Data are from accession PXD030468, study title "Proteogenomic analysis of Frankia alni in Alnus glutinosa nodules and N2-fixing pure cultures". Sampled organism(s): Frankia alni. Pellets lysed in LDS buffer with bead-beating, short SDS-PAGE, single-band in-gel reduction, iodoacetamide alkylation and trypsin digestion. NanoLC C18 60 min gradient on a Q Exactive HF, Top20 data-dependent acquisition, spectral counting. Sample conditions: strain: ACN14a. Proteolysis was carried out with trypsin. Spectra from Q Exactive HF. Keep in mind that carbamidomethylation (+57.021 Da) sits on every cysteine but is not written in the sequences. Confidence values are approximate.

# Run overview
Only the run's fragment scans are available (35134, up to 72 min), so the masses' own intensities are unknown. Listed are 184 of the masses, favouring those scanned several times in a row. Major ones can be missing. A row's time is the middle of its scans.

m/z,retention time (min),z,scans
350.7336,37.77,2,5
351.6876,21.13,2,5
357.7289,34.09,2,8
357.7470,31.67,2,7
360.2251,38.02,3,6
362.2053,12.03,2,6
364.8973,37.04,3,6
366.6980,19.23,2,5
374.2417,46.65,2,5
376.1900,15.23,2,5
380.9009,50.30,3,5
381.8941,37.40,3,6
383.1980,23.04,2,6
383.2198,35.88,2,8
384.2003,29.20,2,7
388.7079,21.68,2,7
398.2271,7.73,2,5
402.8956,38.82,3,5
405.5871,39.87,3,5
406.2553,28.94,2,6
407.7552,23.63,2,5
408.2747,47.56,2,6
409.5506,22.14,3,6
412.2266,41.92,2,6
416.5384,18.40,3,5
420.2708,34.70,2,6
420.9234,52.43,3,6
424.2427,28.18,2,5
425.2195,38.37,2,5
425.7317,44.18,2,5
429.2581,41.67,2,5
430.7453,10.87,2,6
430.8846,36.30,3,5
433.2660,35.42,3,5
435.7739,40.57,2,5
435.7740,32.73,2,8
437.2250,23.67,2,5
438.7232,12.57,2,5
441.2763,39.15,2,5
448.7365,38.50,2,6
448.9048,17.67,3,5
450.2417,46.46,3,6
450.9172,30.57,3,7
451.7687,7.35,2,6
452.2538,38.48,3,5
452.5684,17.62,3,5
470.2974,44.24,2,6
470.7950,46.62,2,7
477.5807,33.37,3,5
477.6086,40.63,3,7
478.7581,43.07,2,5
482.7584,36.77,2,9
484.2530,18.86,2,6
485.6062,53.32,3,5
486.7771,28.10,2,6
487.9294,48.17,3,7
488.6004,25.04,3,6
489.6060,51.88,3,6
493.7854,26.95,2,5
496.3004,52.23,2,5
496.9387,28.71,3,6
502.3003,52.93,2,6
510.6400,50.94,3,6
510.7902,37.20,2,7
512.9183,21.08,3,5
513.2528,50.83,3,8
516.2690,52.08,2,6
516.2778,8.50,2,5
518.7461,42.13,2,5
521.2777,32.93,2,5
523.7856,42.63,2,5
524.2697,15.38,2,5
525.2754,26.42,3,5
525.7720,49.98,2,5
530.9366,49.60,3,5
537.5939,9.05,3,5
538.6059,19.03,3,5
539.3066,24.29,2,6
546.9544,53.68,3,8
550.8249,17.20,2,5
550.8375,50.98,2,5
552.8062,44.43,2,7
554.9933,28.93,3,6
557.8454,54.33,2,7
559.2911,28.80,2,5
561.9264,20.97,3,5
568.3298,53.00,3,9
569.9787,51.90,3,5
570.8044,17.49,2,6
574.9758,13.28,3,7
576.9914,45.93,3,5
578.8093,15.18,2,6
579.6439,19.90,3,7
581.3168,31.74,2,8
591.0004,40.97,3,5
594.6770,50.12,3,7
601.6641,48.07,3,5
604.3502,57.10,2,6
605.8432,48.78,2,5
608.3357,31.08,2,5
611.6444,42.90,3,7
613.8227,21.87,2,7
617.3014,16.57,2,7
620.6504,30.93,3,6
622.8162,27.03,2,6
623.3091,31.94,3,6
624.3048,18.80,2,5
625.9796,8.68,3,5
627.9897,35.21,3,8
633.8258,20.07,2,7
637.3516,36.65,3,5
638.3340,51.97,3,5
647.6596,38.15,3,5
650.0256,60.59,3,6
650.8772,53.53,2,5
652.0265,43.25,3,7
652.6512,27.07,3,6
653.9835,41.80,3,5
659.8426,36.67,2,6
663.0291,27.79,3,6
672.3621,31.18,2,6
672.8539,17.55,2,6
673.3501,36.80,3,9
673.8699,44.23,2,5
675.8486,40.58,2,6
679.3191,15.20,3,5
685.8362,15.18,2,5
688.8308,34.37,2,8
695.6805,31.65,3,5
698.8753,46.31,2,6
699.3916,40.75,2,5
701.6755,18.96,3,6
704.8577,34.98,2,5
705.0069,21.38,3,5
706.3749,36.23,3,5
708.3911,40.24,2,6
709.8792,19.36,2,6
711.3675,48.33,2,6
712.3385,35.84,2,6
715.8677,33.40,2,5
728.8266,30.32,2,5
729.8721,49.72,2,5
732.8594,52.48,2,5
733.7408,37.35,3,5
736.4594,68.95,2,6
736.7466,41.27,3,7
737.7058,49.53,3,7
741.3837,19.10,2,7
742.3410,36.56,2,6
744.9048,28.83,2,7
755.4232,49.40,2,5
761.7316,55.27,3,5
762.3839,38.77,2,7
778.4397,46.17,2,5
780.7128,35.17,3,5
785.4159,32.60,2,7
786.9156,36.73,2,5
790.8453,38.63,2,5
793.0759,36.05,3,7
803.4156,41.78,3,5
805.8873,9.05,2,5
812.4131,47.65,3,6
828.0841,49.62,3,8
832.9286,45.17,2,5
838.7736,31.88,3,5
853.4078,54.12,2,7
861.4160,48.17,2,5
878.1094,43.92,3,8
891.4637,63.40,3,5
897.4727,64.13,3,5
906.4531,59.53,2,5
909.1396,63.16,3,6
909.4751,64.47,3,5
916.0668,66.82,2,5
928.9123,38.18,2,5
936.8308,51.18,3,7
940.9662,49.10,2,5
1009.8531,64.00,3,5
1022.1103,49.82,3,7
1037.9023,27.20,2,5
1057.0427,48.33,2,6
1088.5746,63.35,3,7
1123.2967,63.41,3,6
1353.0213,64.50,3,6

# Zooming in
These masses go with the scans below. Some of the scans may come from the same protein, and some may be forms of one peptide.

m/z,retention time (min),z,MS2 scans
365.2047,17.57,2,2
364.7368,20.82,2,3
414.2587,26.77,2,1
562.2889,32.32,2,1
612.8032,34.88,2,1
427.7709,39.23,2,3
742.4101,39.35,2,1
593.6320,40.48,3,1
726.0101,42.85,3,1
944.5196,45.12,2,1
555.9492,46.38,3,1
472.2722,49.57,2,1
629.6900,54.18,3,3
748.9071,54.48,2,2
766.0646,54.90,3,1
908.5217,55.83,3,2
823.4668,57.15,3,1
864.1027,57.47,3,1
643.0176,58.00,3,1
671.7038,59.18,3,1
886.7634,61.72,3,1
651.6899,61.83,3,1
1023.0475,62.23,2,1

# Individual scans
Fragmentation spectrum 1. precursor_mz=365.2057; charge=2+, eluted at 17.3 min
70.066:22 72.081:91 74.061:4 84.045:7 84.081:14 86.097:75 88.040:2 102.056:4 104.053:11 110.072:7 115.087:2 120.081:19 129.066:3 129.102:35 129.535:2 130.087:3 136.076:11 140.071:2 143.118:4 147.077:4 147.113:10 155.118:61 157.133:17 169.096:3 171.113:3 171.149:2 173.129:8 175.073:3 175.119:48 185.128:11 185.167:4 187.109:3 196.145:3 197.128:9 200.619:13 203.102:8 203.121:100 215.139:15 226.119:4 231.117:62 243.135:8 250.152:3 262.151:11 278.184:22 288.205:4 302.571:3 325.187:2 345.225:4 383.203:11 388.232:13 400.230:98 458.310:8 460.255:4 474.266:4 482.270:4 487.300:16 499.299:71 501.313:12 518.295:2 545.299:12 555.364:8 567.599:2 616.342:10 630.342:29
Annotation: nothing assigned
Peptide candidates: not identified

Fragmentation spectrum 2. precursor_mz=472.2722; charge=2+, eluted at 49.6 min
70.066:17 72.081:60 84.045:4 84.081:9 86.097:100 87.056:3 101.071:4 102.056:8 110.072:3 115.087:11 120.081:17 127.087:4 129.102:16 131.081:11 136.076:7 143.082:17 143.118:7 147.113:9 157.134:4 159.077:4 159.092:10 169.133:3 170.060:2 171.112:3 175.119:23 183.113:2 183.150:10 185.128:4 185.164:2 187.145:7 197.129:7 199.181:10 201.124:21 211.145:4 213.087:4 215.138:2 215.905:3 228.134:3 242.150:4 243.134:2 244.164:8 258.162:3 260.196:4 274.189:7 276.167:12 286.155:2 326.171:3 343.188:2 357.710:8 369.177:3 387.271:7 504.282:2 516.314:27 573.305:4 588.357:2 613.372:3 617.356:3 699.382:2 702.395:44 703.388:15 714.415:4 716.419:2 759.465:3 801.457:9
Annotation: 175.12 is y1 +R | 274.19 is y2 +V | 387.27 is y3 +L | 516.31 is y4 +E | 702.40 is y5 +W | 801.46 is y6 +V | 143.08 is b2 +AA | 242.15 is b3 +V | 343.19 is y5-NH3²⁺ | 115.09 is a2 | 143.12 is AV-CO internal | 171.11 is AV internal | 215.14 is EL-CO internal | 243.13 is EL internal | 258.16 is VW-CO internal | 286.16 is VW internal | 72.08 is imm(V) | 84.05 is imm(E-H2O) | 86.10 is imm(L/I) | 102.06 is imm(E) | 159.09 is imm(W)
Peptide candidates:
  AAVWELVR, 98%
Protein: Uncharacterized protein (FRAAL5839, Q0RDJ8)

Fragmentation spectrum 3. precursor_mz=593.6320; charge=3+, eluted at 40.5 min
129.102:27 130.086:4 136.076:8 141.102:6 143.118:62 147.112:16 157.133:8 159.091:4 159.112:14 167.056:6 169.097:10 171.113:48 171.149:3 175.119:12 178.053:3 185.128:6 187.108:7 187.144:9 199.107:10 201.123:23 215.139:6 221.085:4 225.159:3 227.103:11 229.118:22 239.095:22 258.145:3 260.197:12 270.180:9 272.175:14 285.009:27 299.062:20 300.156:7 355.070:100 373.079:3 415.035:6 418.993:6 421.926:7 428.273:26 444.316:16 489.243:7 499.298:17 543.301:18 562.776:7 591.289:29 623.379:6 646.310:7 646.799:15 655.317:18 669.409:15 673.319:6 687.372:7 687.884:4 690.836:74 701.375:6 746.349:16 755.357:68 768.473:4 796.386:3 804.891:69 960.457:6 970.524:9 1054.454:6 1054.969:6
Annotation: 175.12 is y1 +R | 428.27 is y3 +RP | 543.30 is y4 +D | 489.24 is y8²⁺ | 562.78 is y9²⁺ +F | 591.29 is y10²⁺ +G | 655.32 is y11²⁺ +Q | 690.84 is y12²⁺ +A | 755.36 is y13²⁺ +E | 804.89 is y14²⁺ +V | 171.11 is b2 +AV | 270.18 is b3 +V | 960.46 is y8-NH3 | 646.31 is y11-H2O²⁺ | 646.80 is y11-NH3²⁺ | 746.35 is y13-H2O²⁺ | 796.39 is y14-NH3²⁺ | 143.12 is a2 | 201.12 is VE-CO internal | 229.12 is VE internal | 300.16 is VEA internal
Peptide candidates:
  AVVEAQGFTAFDDRPR, 99%
Protein: TfxG-like immunity protein against TfxA-like peptides (FRAAL3947, Q0RIS6)

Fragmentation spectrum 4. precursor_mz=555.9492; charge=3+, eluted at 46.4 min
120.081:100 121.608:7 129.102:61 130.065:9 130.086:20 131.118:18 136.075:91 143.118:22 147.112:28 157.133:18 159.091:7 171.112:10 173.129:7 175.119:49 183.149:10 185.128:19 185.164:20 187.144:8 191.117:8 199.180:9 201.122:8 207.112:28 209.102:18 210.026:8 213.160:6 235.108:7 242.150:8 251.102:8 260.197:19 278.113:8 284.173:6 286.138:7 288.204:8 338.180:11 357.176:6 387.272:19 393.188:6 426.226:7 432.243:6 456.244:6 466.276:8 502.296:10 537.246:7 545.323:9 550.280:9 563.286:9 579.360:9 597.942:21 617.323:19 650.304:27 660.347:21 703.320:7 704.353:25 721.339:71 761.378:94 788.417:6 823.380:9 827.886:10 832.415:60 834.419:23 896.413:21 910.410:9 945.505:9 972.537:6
Annotation: 175.12 is y1 +R | 288.20 is y2 +L | 387.27 is y3 +V | 502.30 is y4 +D | 617.32 is y5 +D | 704.35 is y6 +S | 761.38 is y7 +G | 832.42 is y8 +A | 945.51 is y9 +L | 209.10 is b2 +AH | 393.19 is b4 +PS | 650.30 is b6 +WA | 721.34 is b7 +A | 834.42 is b8 +L | 703.32 is b7-H2O | 550.28 is p-NH3³⁺ | 242.15 is LAG internal | 159.09 is imm(W)
Peptide candidates:
  AHPSWAALAGSDDVLR, 99%
Protein: Glycosyl transferase (FRAAL4552, Q0RH39)

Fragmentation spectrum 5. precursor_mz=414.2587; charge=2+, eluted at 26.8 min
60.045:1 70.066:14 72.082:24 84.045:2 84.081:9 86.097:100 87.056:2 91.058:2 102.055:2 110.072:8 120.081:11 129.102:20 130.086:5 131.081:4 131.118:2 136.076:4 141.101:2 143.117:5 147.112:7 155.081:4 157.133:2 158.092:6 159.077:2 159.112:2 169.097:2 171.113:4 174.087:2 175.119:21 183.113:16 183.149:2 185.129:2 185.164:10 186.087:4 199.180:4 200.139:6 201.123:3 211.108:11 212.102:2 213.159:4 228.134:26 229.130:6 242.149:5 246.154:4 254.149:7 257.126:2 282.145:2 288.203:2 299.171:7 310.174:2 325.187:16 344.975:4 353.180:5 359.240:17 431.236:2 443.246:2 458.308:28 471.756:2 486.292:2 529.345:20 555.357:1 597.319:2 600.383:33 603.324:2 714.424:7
Annotation: 175.12 is y1 +R | 246.15 is y2 +A | 359.24 is y3 +I | 458.31 is y4 +V | 529.35 is y5 +A | 600.38 is y6 +A | 714.42 is y7 +N | 228.13 is b2 +LN | 299.17 is b3 +A | 158.09 is y1-NH3 | 229.13 is y2-NH3 | 211.11 is b2-NH3 | 282.15 is b3-NH3 | 353.18 is b4-NH3 | 200.14 is a2 | 143.12 is AV-CO internal | 157.13 is IA-CO internal | 171.11 is AV internal | 185.13 is IA internal | 185.16 is VI-CO internal | 186.09 is NA internal | 213.16 is VI internal | 242.15 is AAV internal | 257.13 is NAA internal | 72.08 is imm(V) | 86.10 is imm(L/I) | 87.06 is imm(N)
Peptide candidates:
  LNAAVIAR, 99%
Protein: TfxG-like immunity protein against TfxA-like peptides (FRAAL3947, Q0RIS6)

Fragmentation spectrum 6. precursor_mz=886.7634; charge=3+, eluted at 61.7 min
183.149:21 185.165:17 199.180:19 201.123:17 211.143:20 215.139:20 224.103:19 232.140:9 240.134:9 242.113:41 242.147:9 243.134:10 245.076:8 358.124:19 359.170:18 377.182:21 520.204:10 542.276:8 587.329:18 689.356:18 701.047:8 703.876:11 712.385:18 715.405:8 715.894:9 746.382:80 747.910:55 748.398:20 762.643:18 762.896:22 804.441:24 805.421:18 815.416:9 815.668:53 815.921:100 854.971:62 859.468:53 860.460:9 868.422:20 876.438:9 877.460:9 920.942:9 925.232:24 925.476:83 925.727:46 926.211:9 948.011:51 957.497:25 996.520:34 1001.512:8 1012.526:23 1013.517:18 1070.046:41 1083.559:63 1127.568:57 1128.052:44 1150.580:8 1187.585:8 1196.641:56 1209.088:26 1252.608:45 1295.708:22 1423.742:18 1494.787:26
Annotation: 232.14 is y2 +GR | 689.36 is y7 | 746.38 is y8 +G | 859.47 is y9 +L | 996.52 is y10 +H | 1083.56 is y11 +S | 542.28 is y11²⁺ | 1196.64 is y12 +L | 1295.71 is y13 +V | 1423.74 is y14 +Q | 712.39 is y14²⁺ | 1494.79 is y15 +A | 747.91 is y15²⁺ | 804.44 is y16²⁺ +I | 854.97 is y17²⁺ +T | 948.01 is y18²⁺ +W | 1012.53 is y19²⁺ +E | 1070.05 is y20²⁺ +D | 1127.57 is y21²⁺ +D | 1209.09 is y22²⁺ +Y | 1252.61 is y23²⁺ +S | 242.11 is b3 +GPS | 520.20 is b5 +YD | 703.88 is y14-NH3²⁺ | 224.10 is b3-H2O | 201.12 is LS internal | 215.14 is TI internal | 243.13 is EI internal | 245.08 is DE internal
Peptide candidates:
  GPSYDDEWTIAQVLSHLGSGAEIGR, 99%
Protein: Mycothiol-dependent maleylpyruvate isomerase metal-binding domain-containing protein (FRAAL6463, Q0RBU4)

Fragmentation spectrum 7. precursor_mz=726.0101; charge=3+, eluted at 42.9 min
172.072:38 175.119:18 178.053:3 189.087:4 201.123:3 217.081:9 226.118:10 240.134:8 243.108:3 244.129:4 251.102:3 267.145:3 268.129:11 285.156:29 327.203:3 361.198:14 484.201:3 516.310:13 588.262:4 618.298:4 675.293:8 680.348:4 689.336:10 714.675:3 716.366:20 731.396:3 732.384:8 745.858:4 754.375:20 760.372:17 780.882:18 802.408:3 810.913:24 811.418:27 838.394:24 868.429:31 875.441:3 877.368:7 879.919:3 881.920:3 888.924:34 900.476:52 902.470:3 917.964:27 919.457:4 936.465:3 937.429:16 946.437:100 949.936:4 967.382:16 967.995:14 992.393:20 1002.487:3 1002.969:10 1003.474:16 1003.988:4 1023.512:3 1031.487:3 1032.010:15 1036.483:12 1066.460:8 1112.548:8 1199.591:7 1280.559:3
Annotation: 175.12 is y1 +R | 516.31 is y4 +VLE | 732.38 is y6 +TD | 900.48 is y8 +PA | 1112.55 is y10 +PD | 716.37 is y12²⁺ +YR | 780.88 is y13²⁺ +E | 838.39 is y14²⁺ +D | 888.92 is y15²⁺ +T | 946.44 is y16²⁺ +D | 1002.97 is y17²⁺ +I | 1031.49 is y18²⁺ +G | 172.07 is b2 +NG | 285.16 is b3 +I | 879.92 is y15-H2O²⁺ | 937.43 is y16-H2O²⁺ | 267.15 is b3-H2O | 268.13 is b3-NH3 | 484.20 is b5-NH3 | 189.09 is DT-CO internal | 217.08 is DT internal | 1003.47 is y17²⁺ isotope
Peptide candidates:
  NGIDTDEYRPDPATDVLER, 99%
Protein: Glycosyl transferase (FRAAL4552, Q0RH39)

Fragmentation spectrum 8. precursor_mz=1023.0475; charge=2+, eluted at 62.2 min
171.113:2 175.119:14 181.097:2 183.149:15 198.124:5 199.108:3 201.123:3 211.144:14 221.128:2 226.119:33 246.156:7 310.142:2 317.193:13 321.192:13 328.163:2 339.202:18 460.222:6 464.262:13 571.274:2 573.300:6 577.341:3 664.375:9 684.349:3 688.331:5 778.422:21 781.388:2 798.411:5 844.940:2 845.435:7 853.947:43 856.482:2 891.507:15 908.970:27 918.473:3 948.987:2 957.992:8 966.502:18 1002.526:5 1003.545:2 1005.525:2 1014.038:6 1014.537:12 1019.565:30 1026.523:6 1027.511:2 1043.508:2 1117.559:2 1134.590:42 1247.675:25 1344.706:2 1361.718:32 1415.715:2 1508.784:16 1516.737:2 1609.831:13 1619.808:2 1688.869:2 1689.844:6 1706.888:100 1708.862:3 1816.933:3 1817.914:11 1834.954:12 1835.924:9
Annotation: nothing assigned
Peptide candidates: no reliable match

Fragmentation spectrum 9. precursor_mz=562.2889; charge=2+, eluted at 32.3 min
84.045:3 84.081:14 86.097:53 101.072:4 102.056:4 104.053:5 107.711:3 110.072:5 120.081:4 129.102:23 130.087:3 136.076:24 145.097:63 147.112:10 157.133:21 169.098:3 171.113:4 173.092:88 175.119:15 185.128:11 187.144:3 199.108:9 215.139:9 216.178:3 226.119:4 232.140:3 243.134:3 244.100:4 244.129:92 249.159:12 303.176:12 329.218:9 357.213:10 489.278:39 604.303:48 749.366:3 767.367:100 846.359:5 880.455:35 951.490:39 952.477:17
Annotation: 175.12 is y1 +R | 232.14 is y2 +G | 303.18 is y3 +A | 489.28 is y5 +SV | 604.30 is y6 +D | 767.37 is y7 +Y | 880.46 is y8 +L | 951.49 is y9 +A | 173.09 is b2 +TA | 244.13 is b3 +A | 357.21 is b4 +L | 226.12 is b3-H2O | 145.10 is a2 | 329.22 is a4 | 157.13 is AL-CO internal | 171.11 is VA internal | 185.13 is AL internal | 86.10 is imm(L/I) | 136.08 is imm(Y)
Peptide candidates:
  TAALYDSVAGR, 99%
Protein: Glycosyl transferase (FRAAL4552, Q0RH39)

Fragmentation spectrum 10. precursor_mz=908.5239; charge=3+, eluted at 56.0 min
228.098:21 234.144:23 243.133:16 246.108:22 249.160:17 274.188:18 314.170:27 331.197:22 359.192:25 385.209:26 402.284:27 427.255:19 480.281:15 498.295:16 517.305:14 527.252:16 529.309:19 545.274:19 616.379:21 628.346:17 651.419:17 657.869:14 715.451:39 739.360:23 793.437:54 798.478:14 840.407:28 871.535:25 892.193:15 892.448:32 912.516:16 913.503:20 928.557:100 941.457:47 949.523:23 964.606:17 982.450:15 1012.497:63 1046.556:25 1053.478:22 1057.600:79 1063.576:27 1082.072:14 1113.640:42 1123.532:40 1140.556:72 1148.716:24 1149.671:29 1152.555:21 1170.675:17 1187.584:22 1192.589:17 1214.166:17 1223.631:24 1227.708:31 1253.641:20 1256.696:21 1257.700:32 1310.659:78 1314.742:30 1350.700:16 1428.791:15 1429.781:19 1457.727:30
Annotation: 274.19 is y2 +VR | 402.28 is y3 +K | 517.31 is y4 +D | 616.38 is y5 +V | 715.45 is y6 +V | 871.54 is y8 +GV | 928.56 is y9 +G | 1057.60 is y10 +E | 529.31 is y10²⁺ | 1170.68 is y11 +L | 1227.71 is y12 +G | 1314.74 is y13 +S | 657.87 is y13²⁺ | 1428.79 is y14 +N | 1113.64 is y21²⁺ | 427.26 is b4 | 498.30 is b5 +A | 1148.72 is b11 | 480.28 is b5-H2O | 314.17 is ALE internal | 385.21 is ALEA internal | 651.42 is PIKQIA internal
Peptide candidates:
  LALEAPIKQIAFNSGLEGGVVVDKVR, 99%
Protein: Chaperonin GroEL 4 (groEL4, Q0RB64) (or a close relative)

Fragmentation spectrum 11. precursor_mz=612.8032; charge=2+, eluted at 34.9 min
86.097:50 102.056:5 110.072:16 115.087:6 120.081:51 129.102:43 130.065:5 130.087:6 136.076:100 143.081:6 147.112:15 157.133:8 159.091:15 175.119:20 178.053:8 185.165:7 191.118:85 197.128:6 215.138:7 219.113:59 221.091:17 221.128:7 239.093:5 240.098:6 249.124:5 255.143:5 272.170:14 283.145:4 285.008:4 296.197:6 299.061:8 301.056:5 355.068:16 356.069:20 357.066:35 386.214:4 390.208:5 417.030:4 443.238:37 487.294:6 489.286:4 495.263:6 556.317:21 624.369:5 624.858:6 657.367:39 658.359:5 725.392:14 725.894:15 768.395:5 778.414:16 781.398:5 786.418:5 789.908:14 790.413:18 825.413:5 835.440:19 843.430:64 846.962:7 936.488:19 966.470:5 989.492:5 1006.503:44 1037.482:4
Annotation: 175.12 is y1 +R | 272.17 is y2 +P | 386.21 is y3 +N | 443.24 is y4 +G | 556.32 is y5 +I | 657.37 is y6 +T | 786.42 is y7 +E | 843.43 is y8 +G | 1006.50 is y9 +Y | 219.11 is b2 +AF | 255.14 is y2-NH3 | 768.40 is y7-H2O | 825.41 is y8-H2O | 191.12 is a2 | 197.13 is TI-H2O internal | 215.14 is TI internal | 221.09 is YG internal | 86.10 is imm(L/I) | 102.06 is imm(E) | 120.08 is imm(F) | 136.08 is imm(Y)
Peptide candidates:
  AFYGETIGNPR, 99%
Protein: O-acetylhomoserine (Thiol)-lyase (O-acetylhomoserine sulfhydrylase) (OAH sulfhydrylase) (Homocysteine synthase) (FRAAL4362, Q0RHM2)

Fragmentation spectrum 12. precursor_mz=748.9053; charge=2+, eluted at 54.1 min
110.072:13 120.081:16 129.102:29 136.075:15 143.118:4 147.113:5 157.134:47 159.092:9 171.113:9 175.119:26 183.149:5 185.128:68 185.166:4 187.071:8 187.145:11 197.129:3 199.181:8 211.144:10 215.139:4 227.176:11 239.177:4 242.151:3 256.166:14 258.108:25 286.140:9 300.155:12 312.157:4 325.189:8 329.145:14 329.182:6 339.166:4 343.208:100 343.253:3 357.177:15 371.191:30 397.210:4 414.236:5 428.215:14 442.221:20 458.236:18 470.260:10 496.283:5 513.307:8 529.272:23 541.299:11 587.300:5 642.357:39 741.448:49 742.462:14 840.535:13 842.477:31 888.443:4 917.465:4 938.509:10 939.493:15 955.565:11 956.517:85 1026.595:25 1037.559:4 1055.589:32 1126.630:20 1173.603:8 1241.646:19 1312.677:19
Annotation: 175.12 is y1 +R | 343.21 is y3 +PA | 458.24 is y4 +D | 529.27 is y5 +A | 642.36 is y6 +L | 842.48 is y8 +TV | 956.52 is y9 +N | 1055.59 is y10 +V | 1126.63 is y11 +A | 1241.65 is y12 +D | 1312.68 is y13 +A | 185.13 is b2 +AL | 256.17 is b3 +A | 371.19 is b4 +D | 541.30 is b6 +AV | 938.51 is y9-H2O | 939.49 is y9-NH3 | 157.13 is a2 | 513.31 is a6 | 143.12 is AV-CO internal | 171.11 is AV internal | 187.07 is AD internal | 258.11 is ADA internal | 286.14 is DAV internal | 300.16 is LAD internal | 357.18 is ADAV internal | 397.21 is LADP internal | 414.24 is VNTV internal
Peptide candidates:
  ALADAVNTVLADPAR, 99%
Protein: Glycosyl transferase (FRAAL4552, Q0RH39)

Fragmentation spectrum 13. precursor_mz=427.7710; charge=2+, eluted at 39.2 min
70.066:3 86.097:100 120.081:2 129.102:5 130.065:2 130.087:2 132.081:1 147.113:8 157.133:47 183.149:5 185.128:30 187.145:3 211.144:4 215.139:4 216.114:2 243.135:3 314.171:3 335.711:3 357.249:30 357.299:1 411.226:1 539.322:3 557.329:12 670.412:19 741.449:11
Annotation: 147.11 is y1 +K | 357.25 is y3 +PI | 557.33 is y5 +EA | 670.41 is y6 +L | 335.71 is y6²⁺ | 741.45 is y7 +A | 185.13 is b2 +LA | 129.10 is y1-H2O | 130.09 is y1-NH3 | 539.32 is y5-H2O | 157.13 is a2 | 183.15 is PI-CO internal | 211.14 is PI internal | 215.14 is LE-CO internal | 243.14 is LE internal | 314.17 is ALE internal | 411.23 is LEAP internal | 70.07 is imm(P) | 86.10 is imm(L/I)
Peptide candidates:
  LALEAPIK, 95%
Protein: Chaperonin GroEL 4 (groEL4, Q0RB64) (or a close relative)

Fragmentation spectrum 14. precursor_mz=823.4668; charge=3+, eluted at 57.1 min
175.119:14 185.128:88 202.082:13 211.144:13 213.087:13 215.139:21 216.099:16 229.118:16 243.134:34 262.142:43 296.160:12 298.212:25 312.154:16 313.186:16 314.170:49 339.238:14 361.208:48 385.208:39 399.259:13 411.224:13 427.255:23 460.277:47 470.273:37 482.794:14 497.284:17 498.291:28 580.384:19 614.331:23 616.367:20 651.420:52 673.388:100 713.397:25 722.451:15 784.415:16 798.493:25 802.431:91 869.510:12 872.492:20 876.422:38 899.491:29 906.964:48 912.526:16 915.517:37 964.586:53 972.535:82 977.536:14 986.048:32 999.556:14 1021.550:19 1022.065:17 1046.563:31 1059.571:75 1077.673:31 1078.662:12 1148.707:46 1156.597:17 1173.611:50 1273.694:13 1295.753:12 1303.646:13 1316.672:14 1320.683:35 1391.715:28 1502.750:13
Compared with scan 10, this peptide measures about 255.17 Da lighter. Recurring here: that scan's b4, b5 and b11. Moved by the same mass: scan 10's y5 to 361.21 (y3 here), y6 to 460.28 (y4 here), y8 to 616.37 (y6 here), y9 to 673.39 (y7 here), y10 to 802.43 (y8 here).
Annotation: 262.14 is y2 +DK | 361.21 is y3 +V | 460.28 is y4 +V | 616.37 is y6 +GV | 673.39 is y7 +G | 802.43 is y8 +E | 915.52 is y9 +L | 972.54 is y10 +G | 1059.57 is y11 +S | 1173.61 is y12 +N | 1320.68 is y13 +F | 1391.72 is y14 +A | 986.05 is y19²⁺ | 185.13 is b2 +LA | 298.21 is b3 +L | 427.26 is b4 +E | 498.29 is b5 +A | 964.59 is b9 | 482.79 is b9²⁺ | 1077.67 is b10 +I | 1148.71 is b11 +A | 784.42 is y8-H2O | 1156.60 is y12-NH3 | 1303.65 is y13-NH3 | 977.54 is y19-NH3²⁺ | 399.26 is a4 | 202.08 is NS internal | 211.14 is PI internal | 215.14 is LE-CO internal | 243.13 is LE internal | 296.16 is ALE-H2O internal | 313.19 is QIA internal | 314.17 is ALE internal | 339.24 is PIK internal | 385.21 is ALEA internal | 411.22 is LEAP internal | 580.38 is PIKQI internal | 651.42 is PIKQIA internal
Peptide candidates:
  LALEAPIKQIAFNSGLEGGVVVDK, 99%
Protein: Chaperonin GroEL 4 (groEL4, Q0RB64) (or a close relative)

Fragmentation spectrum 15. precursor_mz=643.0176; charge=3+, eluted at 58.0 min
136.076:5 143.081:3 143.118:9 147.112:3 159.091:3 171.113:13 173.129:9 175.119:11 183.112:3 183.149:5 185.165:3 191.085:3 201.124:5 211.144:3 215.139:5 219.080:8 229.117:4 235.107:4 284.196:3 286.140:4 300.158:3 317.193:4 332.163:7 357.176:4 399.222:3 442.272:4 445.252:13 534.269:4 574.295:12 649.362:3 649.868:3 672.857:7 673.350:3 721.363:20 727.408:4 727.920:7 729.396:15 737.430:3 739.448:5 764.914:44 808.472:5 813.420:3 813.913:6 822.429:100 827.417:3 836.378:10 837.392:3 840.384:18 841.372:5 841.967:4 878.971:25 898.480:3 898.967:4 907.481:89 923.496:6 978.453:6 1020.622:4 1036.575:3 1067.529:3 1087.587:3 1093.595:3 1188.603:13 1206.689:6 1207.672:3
Annotation: 175.12 is y1 +R | 317.19 is y3 +AA | 445.25 is y4 +Q | 574.30 is y5 +E | 721.36 is y6 +F | 1188.60 is y11 | 672.86 is y12²⁺ +R | 729.40 is y13²⁺ +L | 764.91 is y14²⁺ +A | 822.43 is y15²⁺ +D | 878.97 is y16²⁺ +I | 907.48 is y17²⁺ +G | 171.11 is b2 +LG | 284.20 is b3 +I | 399.22 is b4 +D | 739.45 is b7 +ALR | 1020.62 is b10 +PIA | 1206.69 is b12 +AD | 813.42 is y15-H2O²⁺ | 813.91 is y15-NH3²⁺ | 898.48 is y17-H2O²⁺ | 898.97 is y17-NH3²⁺ | 143.12 is a2 | 143.08 is AA internal | 183.15 is PI-CO internal | 201.12 is ID-CO internal | 211.14 is PI internal | 229.12 is ID internal | 286.14 is GID internal | 300.16 is IDA internal | 357.18 is GIDA internal
Peptide candidates:
  LGIDALRPIAADFEQAAR, 99%
Protein: TfxG-like immunity protein against TfxA-like peptides (FRAAL3947, Q0RIS6)

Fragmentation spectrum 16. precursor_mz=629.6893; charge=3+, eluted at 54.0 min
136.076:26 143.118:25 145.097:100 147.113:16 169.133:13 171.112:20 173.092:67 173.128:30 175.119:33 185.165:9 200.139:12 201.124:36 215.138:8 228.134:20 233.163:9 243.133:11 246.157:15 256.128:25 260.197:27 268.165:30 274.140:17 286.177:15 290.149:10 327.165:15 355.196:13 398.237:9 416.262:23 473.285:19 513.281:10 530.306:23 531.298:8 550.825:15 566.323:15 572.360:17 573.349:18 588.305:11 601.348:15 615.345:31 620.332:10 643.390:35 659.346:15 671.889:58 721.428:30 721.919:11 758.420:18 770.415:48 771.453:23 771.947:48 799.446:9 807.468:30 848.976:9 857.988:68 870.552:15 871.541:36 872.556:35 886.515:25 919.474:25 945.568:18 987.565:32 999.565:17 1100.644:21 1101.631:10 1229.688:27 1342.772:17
Annotation: nothing assigned
Peptide candidates: not identified

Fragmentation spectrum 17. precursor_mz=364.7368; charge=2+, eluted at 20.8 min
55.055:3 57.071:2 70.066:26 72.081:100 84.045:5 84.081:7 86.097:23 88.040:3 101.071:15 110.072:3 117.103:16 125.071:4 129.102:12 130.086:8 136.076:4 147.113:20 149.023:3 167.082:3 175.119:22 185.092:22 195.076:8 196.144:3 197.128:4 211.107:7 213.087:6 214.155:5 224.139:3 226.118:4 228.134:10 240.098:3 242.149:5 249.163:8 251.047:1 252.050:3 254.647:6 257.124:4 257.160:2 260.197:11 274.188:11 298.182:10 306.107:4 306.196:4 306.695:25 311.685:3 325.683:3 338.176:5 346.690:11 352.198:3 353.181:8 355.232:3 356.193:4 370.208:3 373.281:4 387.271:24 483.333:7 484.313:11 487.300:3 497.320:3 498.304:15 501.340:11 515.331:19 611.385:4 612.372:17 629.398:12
Annotation: nothing assigned
Peptide candidates: no confident match

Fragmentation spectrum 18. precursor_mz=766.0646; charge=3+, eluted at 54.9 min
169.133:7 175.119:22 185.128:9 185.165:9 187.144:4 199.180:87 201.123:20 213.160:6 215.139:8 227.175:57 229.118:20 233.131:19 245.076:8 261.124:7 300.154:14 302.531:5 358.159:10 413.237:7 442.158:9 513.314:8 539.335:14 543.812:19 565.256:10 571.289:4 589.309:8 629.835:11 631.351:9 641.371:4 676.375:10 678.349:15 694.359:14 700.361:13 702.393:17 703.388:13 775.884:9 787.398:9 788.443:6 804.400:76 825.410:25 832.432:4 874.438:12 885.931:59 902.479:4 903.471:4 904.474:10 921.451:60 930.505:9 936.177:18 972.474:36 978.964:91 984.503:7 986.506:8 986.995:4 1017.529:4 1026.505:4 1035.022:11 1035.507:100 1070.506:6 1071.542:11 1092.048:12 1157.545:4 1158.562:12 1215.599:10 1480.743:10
Annotation: 175.12 is y1 +R | 641.37 is y7 | 788.44 is y8 +F | 543.81 is y11²⁺ +RAA | 629.84 is y13²⁺ +GD | 694.36 is y14²⁺ +E | 775.88 is y15²⁺ +Y | 804.40 is y16²⁺ +G | 885.93 is y17²⁺ +Y | 921.45 is y18²⁺ +A | 978.96 is y19²⁺ +D | 1035.51 is y20²⁺ +L | 1092.05 is y21²⁺ +L | 227.18 is b2 +LL | 1026.51 is y20-H2O²⁺ | 199.18 is a2 | 201.12 is LD-CO internal | 229.12 is LD internal | 300.15 is LDA internal | 413.24 is LLDA internal
Peptide candidates:
  LLLDAYGYEGDRAAFGPAVAAR, 98%
Protein: TfxG-like immunity protein against TfxA-like peptides (FRAAL3947, Q0RIS6)

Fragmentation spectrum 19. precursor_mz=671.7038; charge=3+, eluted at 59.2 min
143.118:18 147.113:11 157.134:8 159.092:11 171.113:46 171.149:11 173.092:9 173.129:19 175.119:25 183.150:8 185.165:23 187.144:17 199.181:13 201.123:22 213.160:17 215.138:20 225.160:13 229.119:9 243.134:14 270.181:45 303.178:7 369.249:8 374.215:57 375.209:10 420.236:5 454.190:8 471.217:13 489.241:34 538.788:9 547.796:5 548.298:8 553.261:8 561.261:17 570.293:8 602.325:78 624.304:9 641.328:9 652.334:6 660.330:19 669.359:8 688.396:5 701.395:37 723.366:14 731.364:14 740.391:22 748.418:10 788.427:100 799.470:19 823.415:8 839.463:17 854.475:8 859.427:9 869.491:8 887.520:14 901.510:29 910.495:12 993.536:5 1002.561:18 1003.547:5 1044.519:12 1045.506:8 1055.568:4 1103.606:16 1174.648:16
Annotation: 175.12 is y1 +R | 303.18 is y3 +GA | 374.22 is y4 +A | 489.24 is y5 +D | 602.33 is y6 +I | 701.40 is y7 +V | 788.43 is y8 +S | 901.51 is y9 +L | 1002.56 is y10 +T | 1103.61 is y11 +T | 1174.65 is y12 +A | 171.11 is b2 +VA | 270.18 is b3 +V | 369.25 is b4 +V | 669.36 is b7 +GNE | 740.39 is b8 +A | 839.46 is b9 +V | 910.50 is b10 +A | 652.33 is b7-NH3 | 723.37 is b8-NH3 | 993.54 is b11-H2O | 143.12 is a2 | 173.09 is AT internal | 173.13 is LS-CO internal | 185.17 is VI-CO internal | 187.14 is TL-CO internal | 201.12 is LS internal | 213.16 is VI internal | 215.14 is TL internal | 229.12 is ID internal
Peptide candidates:
  VAVVGNEAVATTLSVIDAGAR, 99%
Protein: SnoaL-like domain-containing protein (FRAAL4373, Q0RHL1)
Probably co-isolated: IELVEALTVGQQAVGEAER, 3+, precursor 671.36. Ions: 243.13 is b2 | 561.26 is y5 | 660.33 is y6 | 731.36 is y7 | 859.43 is y8

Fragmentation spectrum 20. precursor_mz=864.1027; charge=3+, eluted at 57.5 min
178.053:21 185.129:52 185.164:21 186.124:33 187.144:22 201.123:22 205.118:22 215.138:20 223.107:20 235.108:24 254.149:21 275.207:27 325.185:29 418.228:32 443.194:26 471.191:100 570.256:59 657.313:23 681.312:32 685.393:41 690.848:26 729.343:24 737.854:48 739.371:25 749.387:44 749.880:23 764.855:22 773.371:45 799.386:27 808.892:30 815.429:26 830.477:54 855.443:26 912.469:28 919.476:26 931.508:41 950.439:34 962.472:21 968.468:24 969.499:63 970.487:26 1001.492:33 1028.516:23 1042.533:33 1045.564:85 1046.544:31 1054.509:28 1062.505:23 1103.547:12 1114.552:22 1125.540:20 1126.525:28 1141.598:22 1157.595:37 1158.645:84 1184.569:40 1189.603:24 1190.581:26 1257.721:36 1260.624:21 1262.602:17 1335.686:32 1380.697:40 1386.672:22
Annotation: 418.23 is y4 | 685.39 is y7 +PGL | 919.48 is y9 +AY | 799.39 is b7 | 1001.49 is b17²⁺ | 808.89 is y15-H2O²⁺
Peptide candidates:
  VAEWLEARDEVSWVAYPGLPSSK with an M+1 precursor, 40%
Protein: O-acetylhomoserine (Thiol)-lyase (O-acetylhomoserine sulfhydrylase) (OAH sulfhydrylase) (Homocysteine synthase) (FRAAL4362, Q0RHM2), if the peptide is right

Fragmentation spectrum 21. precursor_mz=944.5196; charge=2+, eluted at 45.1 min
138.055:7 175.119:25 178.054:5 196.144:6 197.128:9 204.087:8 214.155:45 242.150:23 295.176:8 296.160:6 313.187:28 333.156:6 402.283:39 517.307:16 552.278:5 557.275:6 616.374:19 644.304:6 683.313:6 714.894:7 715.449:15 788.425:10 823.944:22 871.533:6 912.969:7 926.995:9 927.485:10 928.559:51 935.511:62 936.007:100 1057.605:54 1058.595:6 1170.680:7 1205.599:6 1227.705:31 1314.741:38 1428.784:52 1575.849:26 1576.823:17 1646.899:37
Compared with scan 10, this peptide measures about 835.53 Da lighter. The peaks in common include scan 10's y6, y8, y9, y10, y11, y12, y13 and y14. Moved by the same mass: that scan's b11 to 313.19 (b3 here).
Annotation: 175.12 is y1 +R | 402.28 is y3 +KV | 517.31 is y4 +D | 616.37 is y5 +V | 715.45 is y6 +V | 871.53 is y8 +GV | 928.56 is y9 +G | 1057.61 is y10 +E | 1170.68 is y11 +L | 1227.71 is y12 +G | 1314.74 is y13 +S | 1428.78 is y14 +N | 714.89 is y14²⁺ | 1575.85 is y15 +F | 788.43 is y15²⁺ | 1646.90 is y16 +A | 823.94 is y16²⁺ | 242.15 is b2 +QI | 313.19 is b3 +A | 295.18 is b3-H2O | 296.16 is b3-NH3 | 557.28 is b5-NH3 | 644.30 is b6-NH3 | 214.16 is a2 | 935.51 is p-H2O²⁺ | 936.01 is p-NH3²⁺ | 333.16 is AFN internal
Peptide candidates:
  QIAFNSGLEGGVVVDKVR, 99%
Protein: Chaperonin GroEL 4 (groEL4, Q0RB64) (or a close relative)

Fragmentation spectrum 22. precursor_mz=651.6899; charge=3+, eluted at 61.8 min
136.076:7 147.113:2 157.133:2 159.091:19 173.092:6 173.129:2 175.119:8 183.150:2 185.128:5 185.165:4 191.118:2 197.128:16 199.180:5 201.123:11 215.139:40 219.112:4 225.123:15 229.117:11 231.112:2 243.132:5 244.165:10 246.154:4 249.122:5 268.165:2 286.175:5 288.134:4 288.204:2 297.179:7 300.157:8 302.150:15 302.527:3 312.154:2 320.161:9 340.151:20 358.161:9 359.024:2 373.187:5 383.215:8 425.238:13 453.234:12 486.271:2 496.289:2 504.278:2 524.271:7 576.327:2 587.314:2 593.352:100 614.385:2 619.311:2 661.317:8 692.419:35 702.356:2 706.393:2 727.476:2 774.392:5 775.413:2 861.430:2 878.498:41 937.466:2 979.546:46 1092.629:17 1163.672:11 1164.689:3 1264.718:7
Annotation: 175.12 is y1 +R | 246.15 is y2 +A | 383.22 is y3 +H | 593.35 is y5 +PL | 297.18 is y5²⁺ | 692.42 is y6 +V | 878.50 is y7 +W | 979.55 is y8 +T | 1092.63 is y9 +L | 1163.67 is y10 +A | 1264.72 is y11 +T | 706.39 is y12²⁺ +F | 243.13 is b2 +EL | 358.16 is b3 +D | 861.43 is b8 | 576.33 is y5-NH3 | 225.12 is b2-H2O | 340.15 is b3-H2O | 453.23 is b4-H2O | 524.27 is b5-H2O | 215.14 is a2 | 157.13 is LA-CO internal | 173.09 is TA internal | 185.13 is LA internal | 191.12 is AF-CO internal | 197.13 is VP internal | 201.12 is LD-CO internal | 219.11 is AF internal | 229.12 is LD internal | 231.11 is FT-H2O internal | 249.12 is FT internal | 268.17 is TAL-H2O internal | 286.18 is TAL internal | 288.13 is TW internal | 300.16 is DLA internal | 302.15 is AFT-H2O internal | 320.16 is AFT internal | 496.29 is WVPL internal | 159.09 is imm(W)
Peptide candidates:
  ELDLAFTALTWVPLHAR, 99%
Protein: TfxG-like immunity protein against TfxA-like peptides (FRAAL3947, Q0RIS6)

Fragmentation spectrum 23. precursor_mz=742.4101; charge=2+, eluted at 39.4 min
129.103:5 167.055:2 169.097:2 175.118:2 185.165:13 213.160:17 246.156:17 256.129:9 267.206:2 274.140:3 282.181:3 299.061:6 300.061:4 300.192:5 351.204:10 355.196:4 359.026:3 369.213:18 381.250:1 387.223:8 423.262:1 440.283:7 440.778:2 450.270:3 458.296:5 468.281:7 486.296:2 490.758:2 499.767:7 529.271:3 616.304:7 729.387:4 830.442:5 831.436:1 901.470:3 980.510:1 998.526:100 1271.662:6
Annotation: 175.12 is y1 +R | 246.16 is y2 +A | 529.27 is y5 +PAD | 616.30 is y6 +S | 729.39 is y7 +I | 830.44 is y8 +T | 901.47 is y9 +A | 998.53 is y10 +P | 499.77 is y10²⁺ | 1271.66 is y13 +SSV | 213.16 is b2 +LV | 300.19 is b3 +S | 387.22 is b4 +S | 486.30 is b5 +V | 980.51 is y10-H2O | 490.76 is y10-H2O²⁺ | 282.18 is b3-H2O | 369.21 is b4-H2O | 468.28 is b5-H2O | 185.17 is a2 | 458.30 is a5 | 169.10 is PA internal | 256.13 is SPA internal | 274.14 is VSS internal | 355.20 is SVPA internal
Peptide candidates:
  LVSSVPATISPADAR, 99%
Protein: SnoaL-like domain-containing protein (FRAAL4373, Q0RHL1)

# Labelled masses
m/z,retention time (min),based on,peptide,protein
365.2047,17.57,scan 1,unknown,-
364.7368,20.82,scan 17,unknown,-
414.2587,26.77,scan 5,LNAAVIAR,TfxG-like immunity protein against TfxA-like peptides (Q0RIS6)
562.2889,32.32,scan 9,TAALYDSVAGR,Glycosyl transferase (Q0RH39)
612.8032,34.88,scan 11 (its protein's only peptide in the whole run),AFYGETIGNPR,O-acetylhomoserine (Thiol)-lyase (O-acetylhomoserine sulfhydrylase) (OAH sulfhydrylase) (Homocysteine synthase) (Q0RHM2) (rests on one peptide)
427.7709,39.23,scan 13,LALEAPIK,groEL4 (or a close relative)
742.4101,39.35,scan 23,LVSSVPATISPADAR,SnoaL-like domain-containing protein (Q0RHL1)
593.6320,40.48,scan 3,AVVEAQGFTAFDDRPR,TfxG-like immunity protein against TfxA-like peptides (Q0RIS6)
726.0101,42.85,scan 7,NGIDTDEYRPDPATDVLER,Glycosyl transferase (Q0RH39)
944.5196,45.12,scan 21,QIAFNSGLEGGVVVDKVR,groEL4 (or a close relative)
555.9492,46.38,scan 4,AHPSWAALAGSDDVLR,Glycosyl transferase (Q0RH39)
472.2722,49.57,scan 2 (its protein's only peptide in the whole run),AAVWELVR,Uncharacterized protein (Q0RDJ8) (rests on one peptide)
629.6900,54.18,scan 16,unknown,-
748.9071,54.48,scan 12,ALADAVNTVLADPAR,Glycosyl transferase (Q0RH39)
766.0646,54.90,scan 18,LLLDAYGYEGDRAAFGPAVAAR,TfxG-like immunity protein against TfxA-like peptides (Q0RIS6)
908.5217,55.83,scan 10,LALEAPIKQIAFNSGLEGGVVVDKVR,groEL4 (or a close relative)
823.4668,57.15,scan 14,LALEAPIKQIAFNSGLEGGVVVDK,groEL4 (or a close relative)
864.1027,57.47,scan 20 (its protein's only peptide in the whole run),VAEWLEARDEVSWVAYPGLPSSK with an M+1 precursor (only a guess),"O-acetylhomoserine (Thiol)-lyase (O-acetylhomoserine sulfhydrylase) (OAH sulfhydrylase) (Homocysteine synthase) (Q0RHM2), if the peptide is right (rests on one peptide)"
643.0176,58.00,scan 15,LGIDALRPIAADFEQAAR,TfxG-like immunity protein against TfxA-like peptides (Q0RIS6)
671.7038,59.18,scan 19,VAVVGNEAVATTLSVIDAGAR,SnoaL-like domain-containing protein (Q0RHL1)
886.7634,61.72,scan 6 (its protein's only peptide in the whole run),GPSYDDEWTIAQVLSHLGSGAEIGR,Mycothiol-dependent maleylpyruvate isomerase metal-binding domain-containing protein (Q0RBU4) (rests on one peptide)
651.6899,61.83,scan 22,ELDLAFTALTWVPLHAR,TfxG-like immunity protein against TfxA-like peptides (Q0RIS6)
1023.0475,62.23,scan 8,unknown,-

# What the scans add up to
- Scans 3, 5, 15, 18 and 22: 5 peptides of TfxG-like immunity protein against TfxA-like peptides (FRAAL3947, Q0RIS6). These scans cover residues 136-168, 172-193 and 196-221 of its 232 residues.
- Scans 4, 7, 9 and 12: 4 peptides of Glycosyl transferase (FRAAL4552, Q0RH39). These scans cover residues 74-89, 196-214, 355-369 and 394-404 of its 404 residues.
- Scans 10, 13, 14 and 21: 4 peptides of Chaperonin GroEL 4 (groEL4, Q0RB64). These scans cover residues 443-468 of its 540 residues. Each could also come from a close relative.
- Scans 19 and 23: 2 peptides of SnoaL-like domain-containing protein (FRAAL4373, Q0RHL1). These scans cover residues 14-28 and 92-112 of its 159 residues.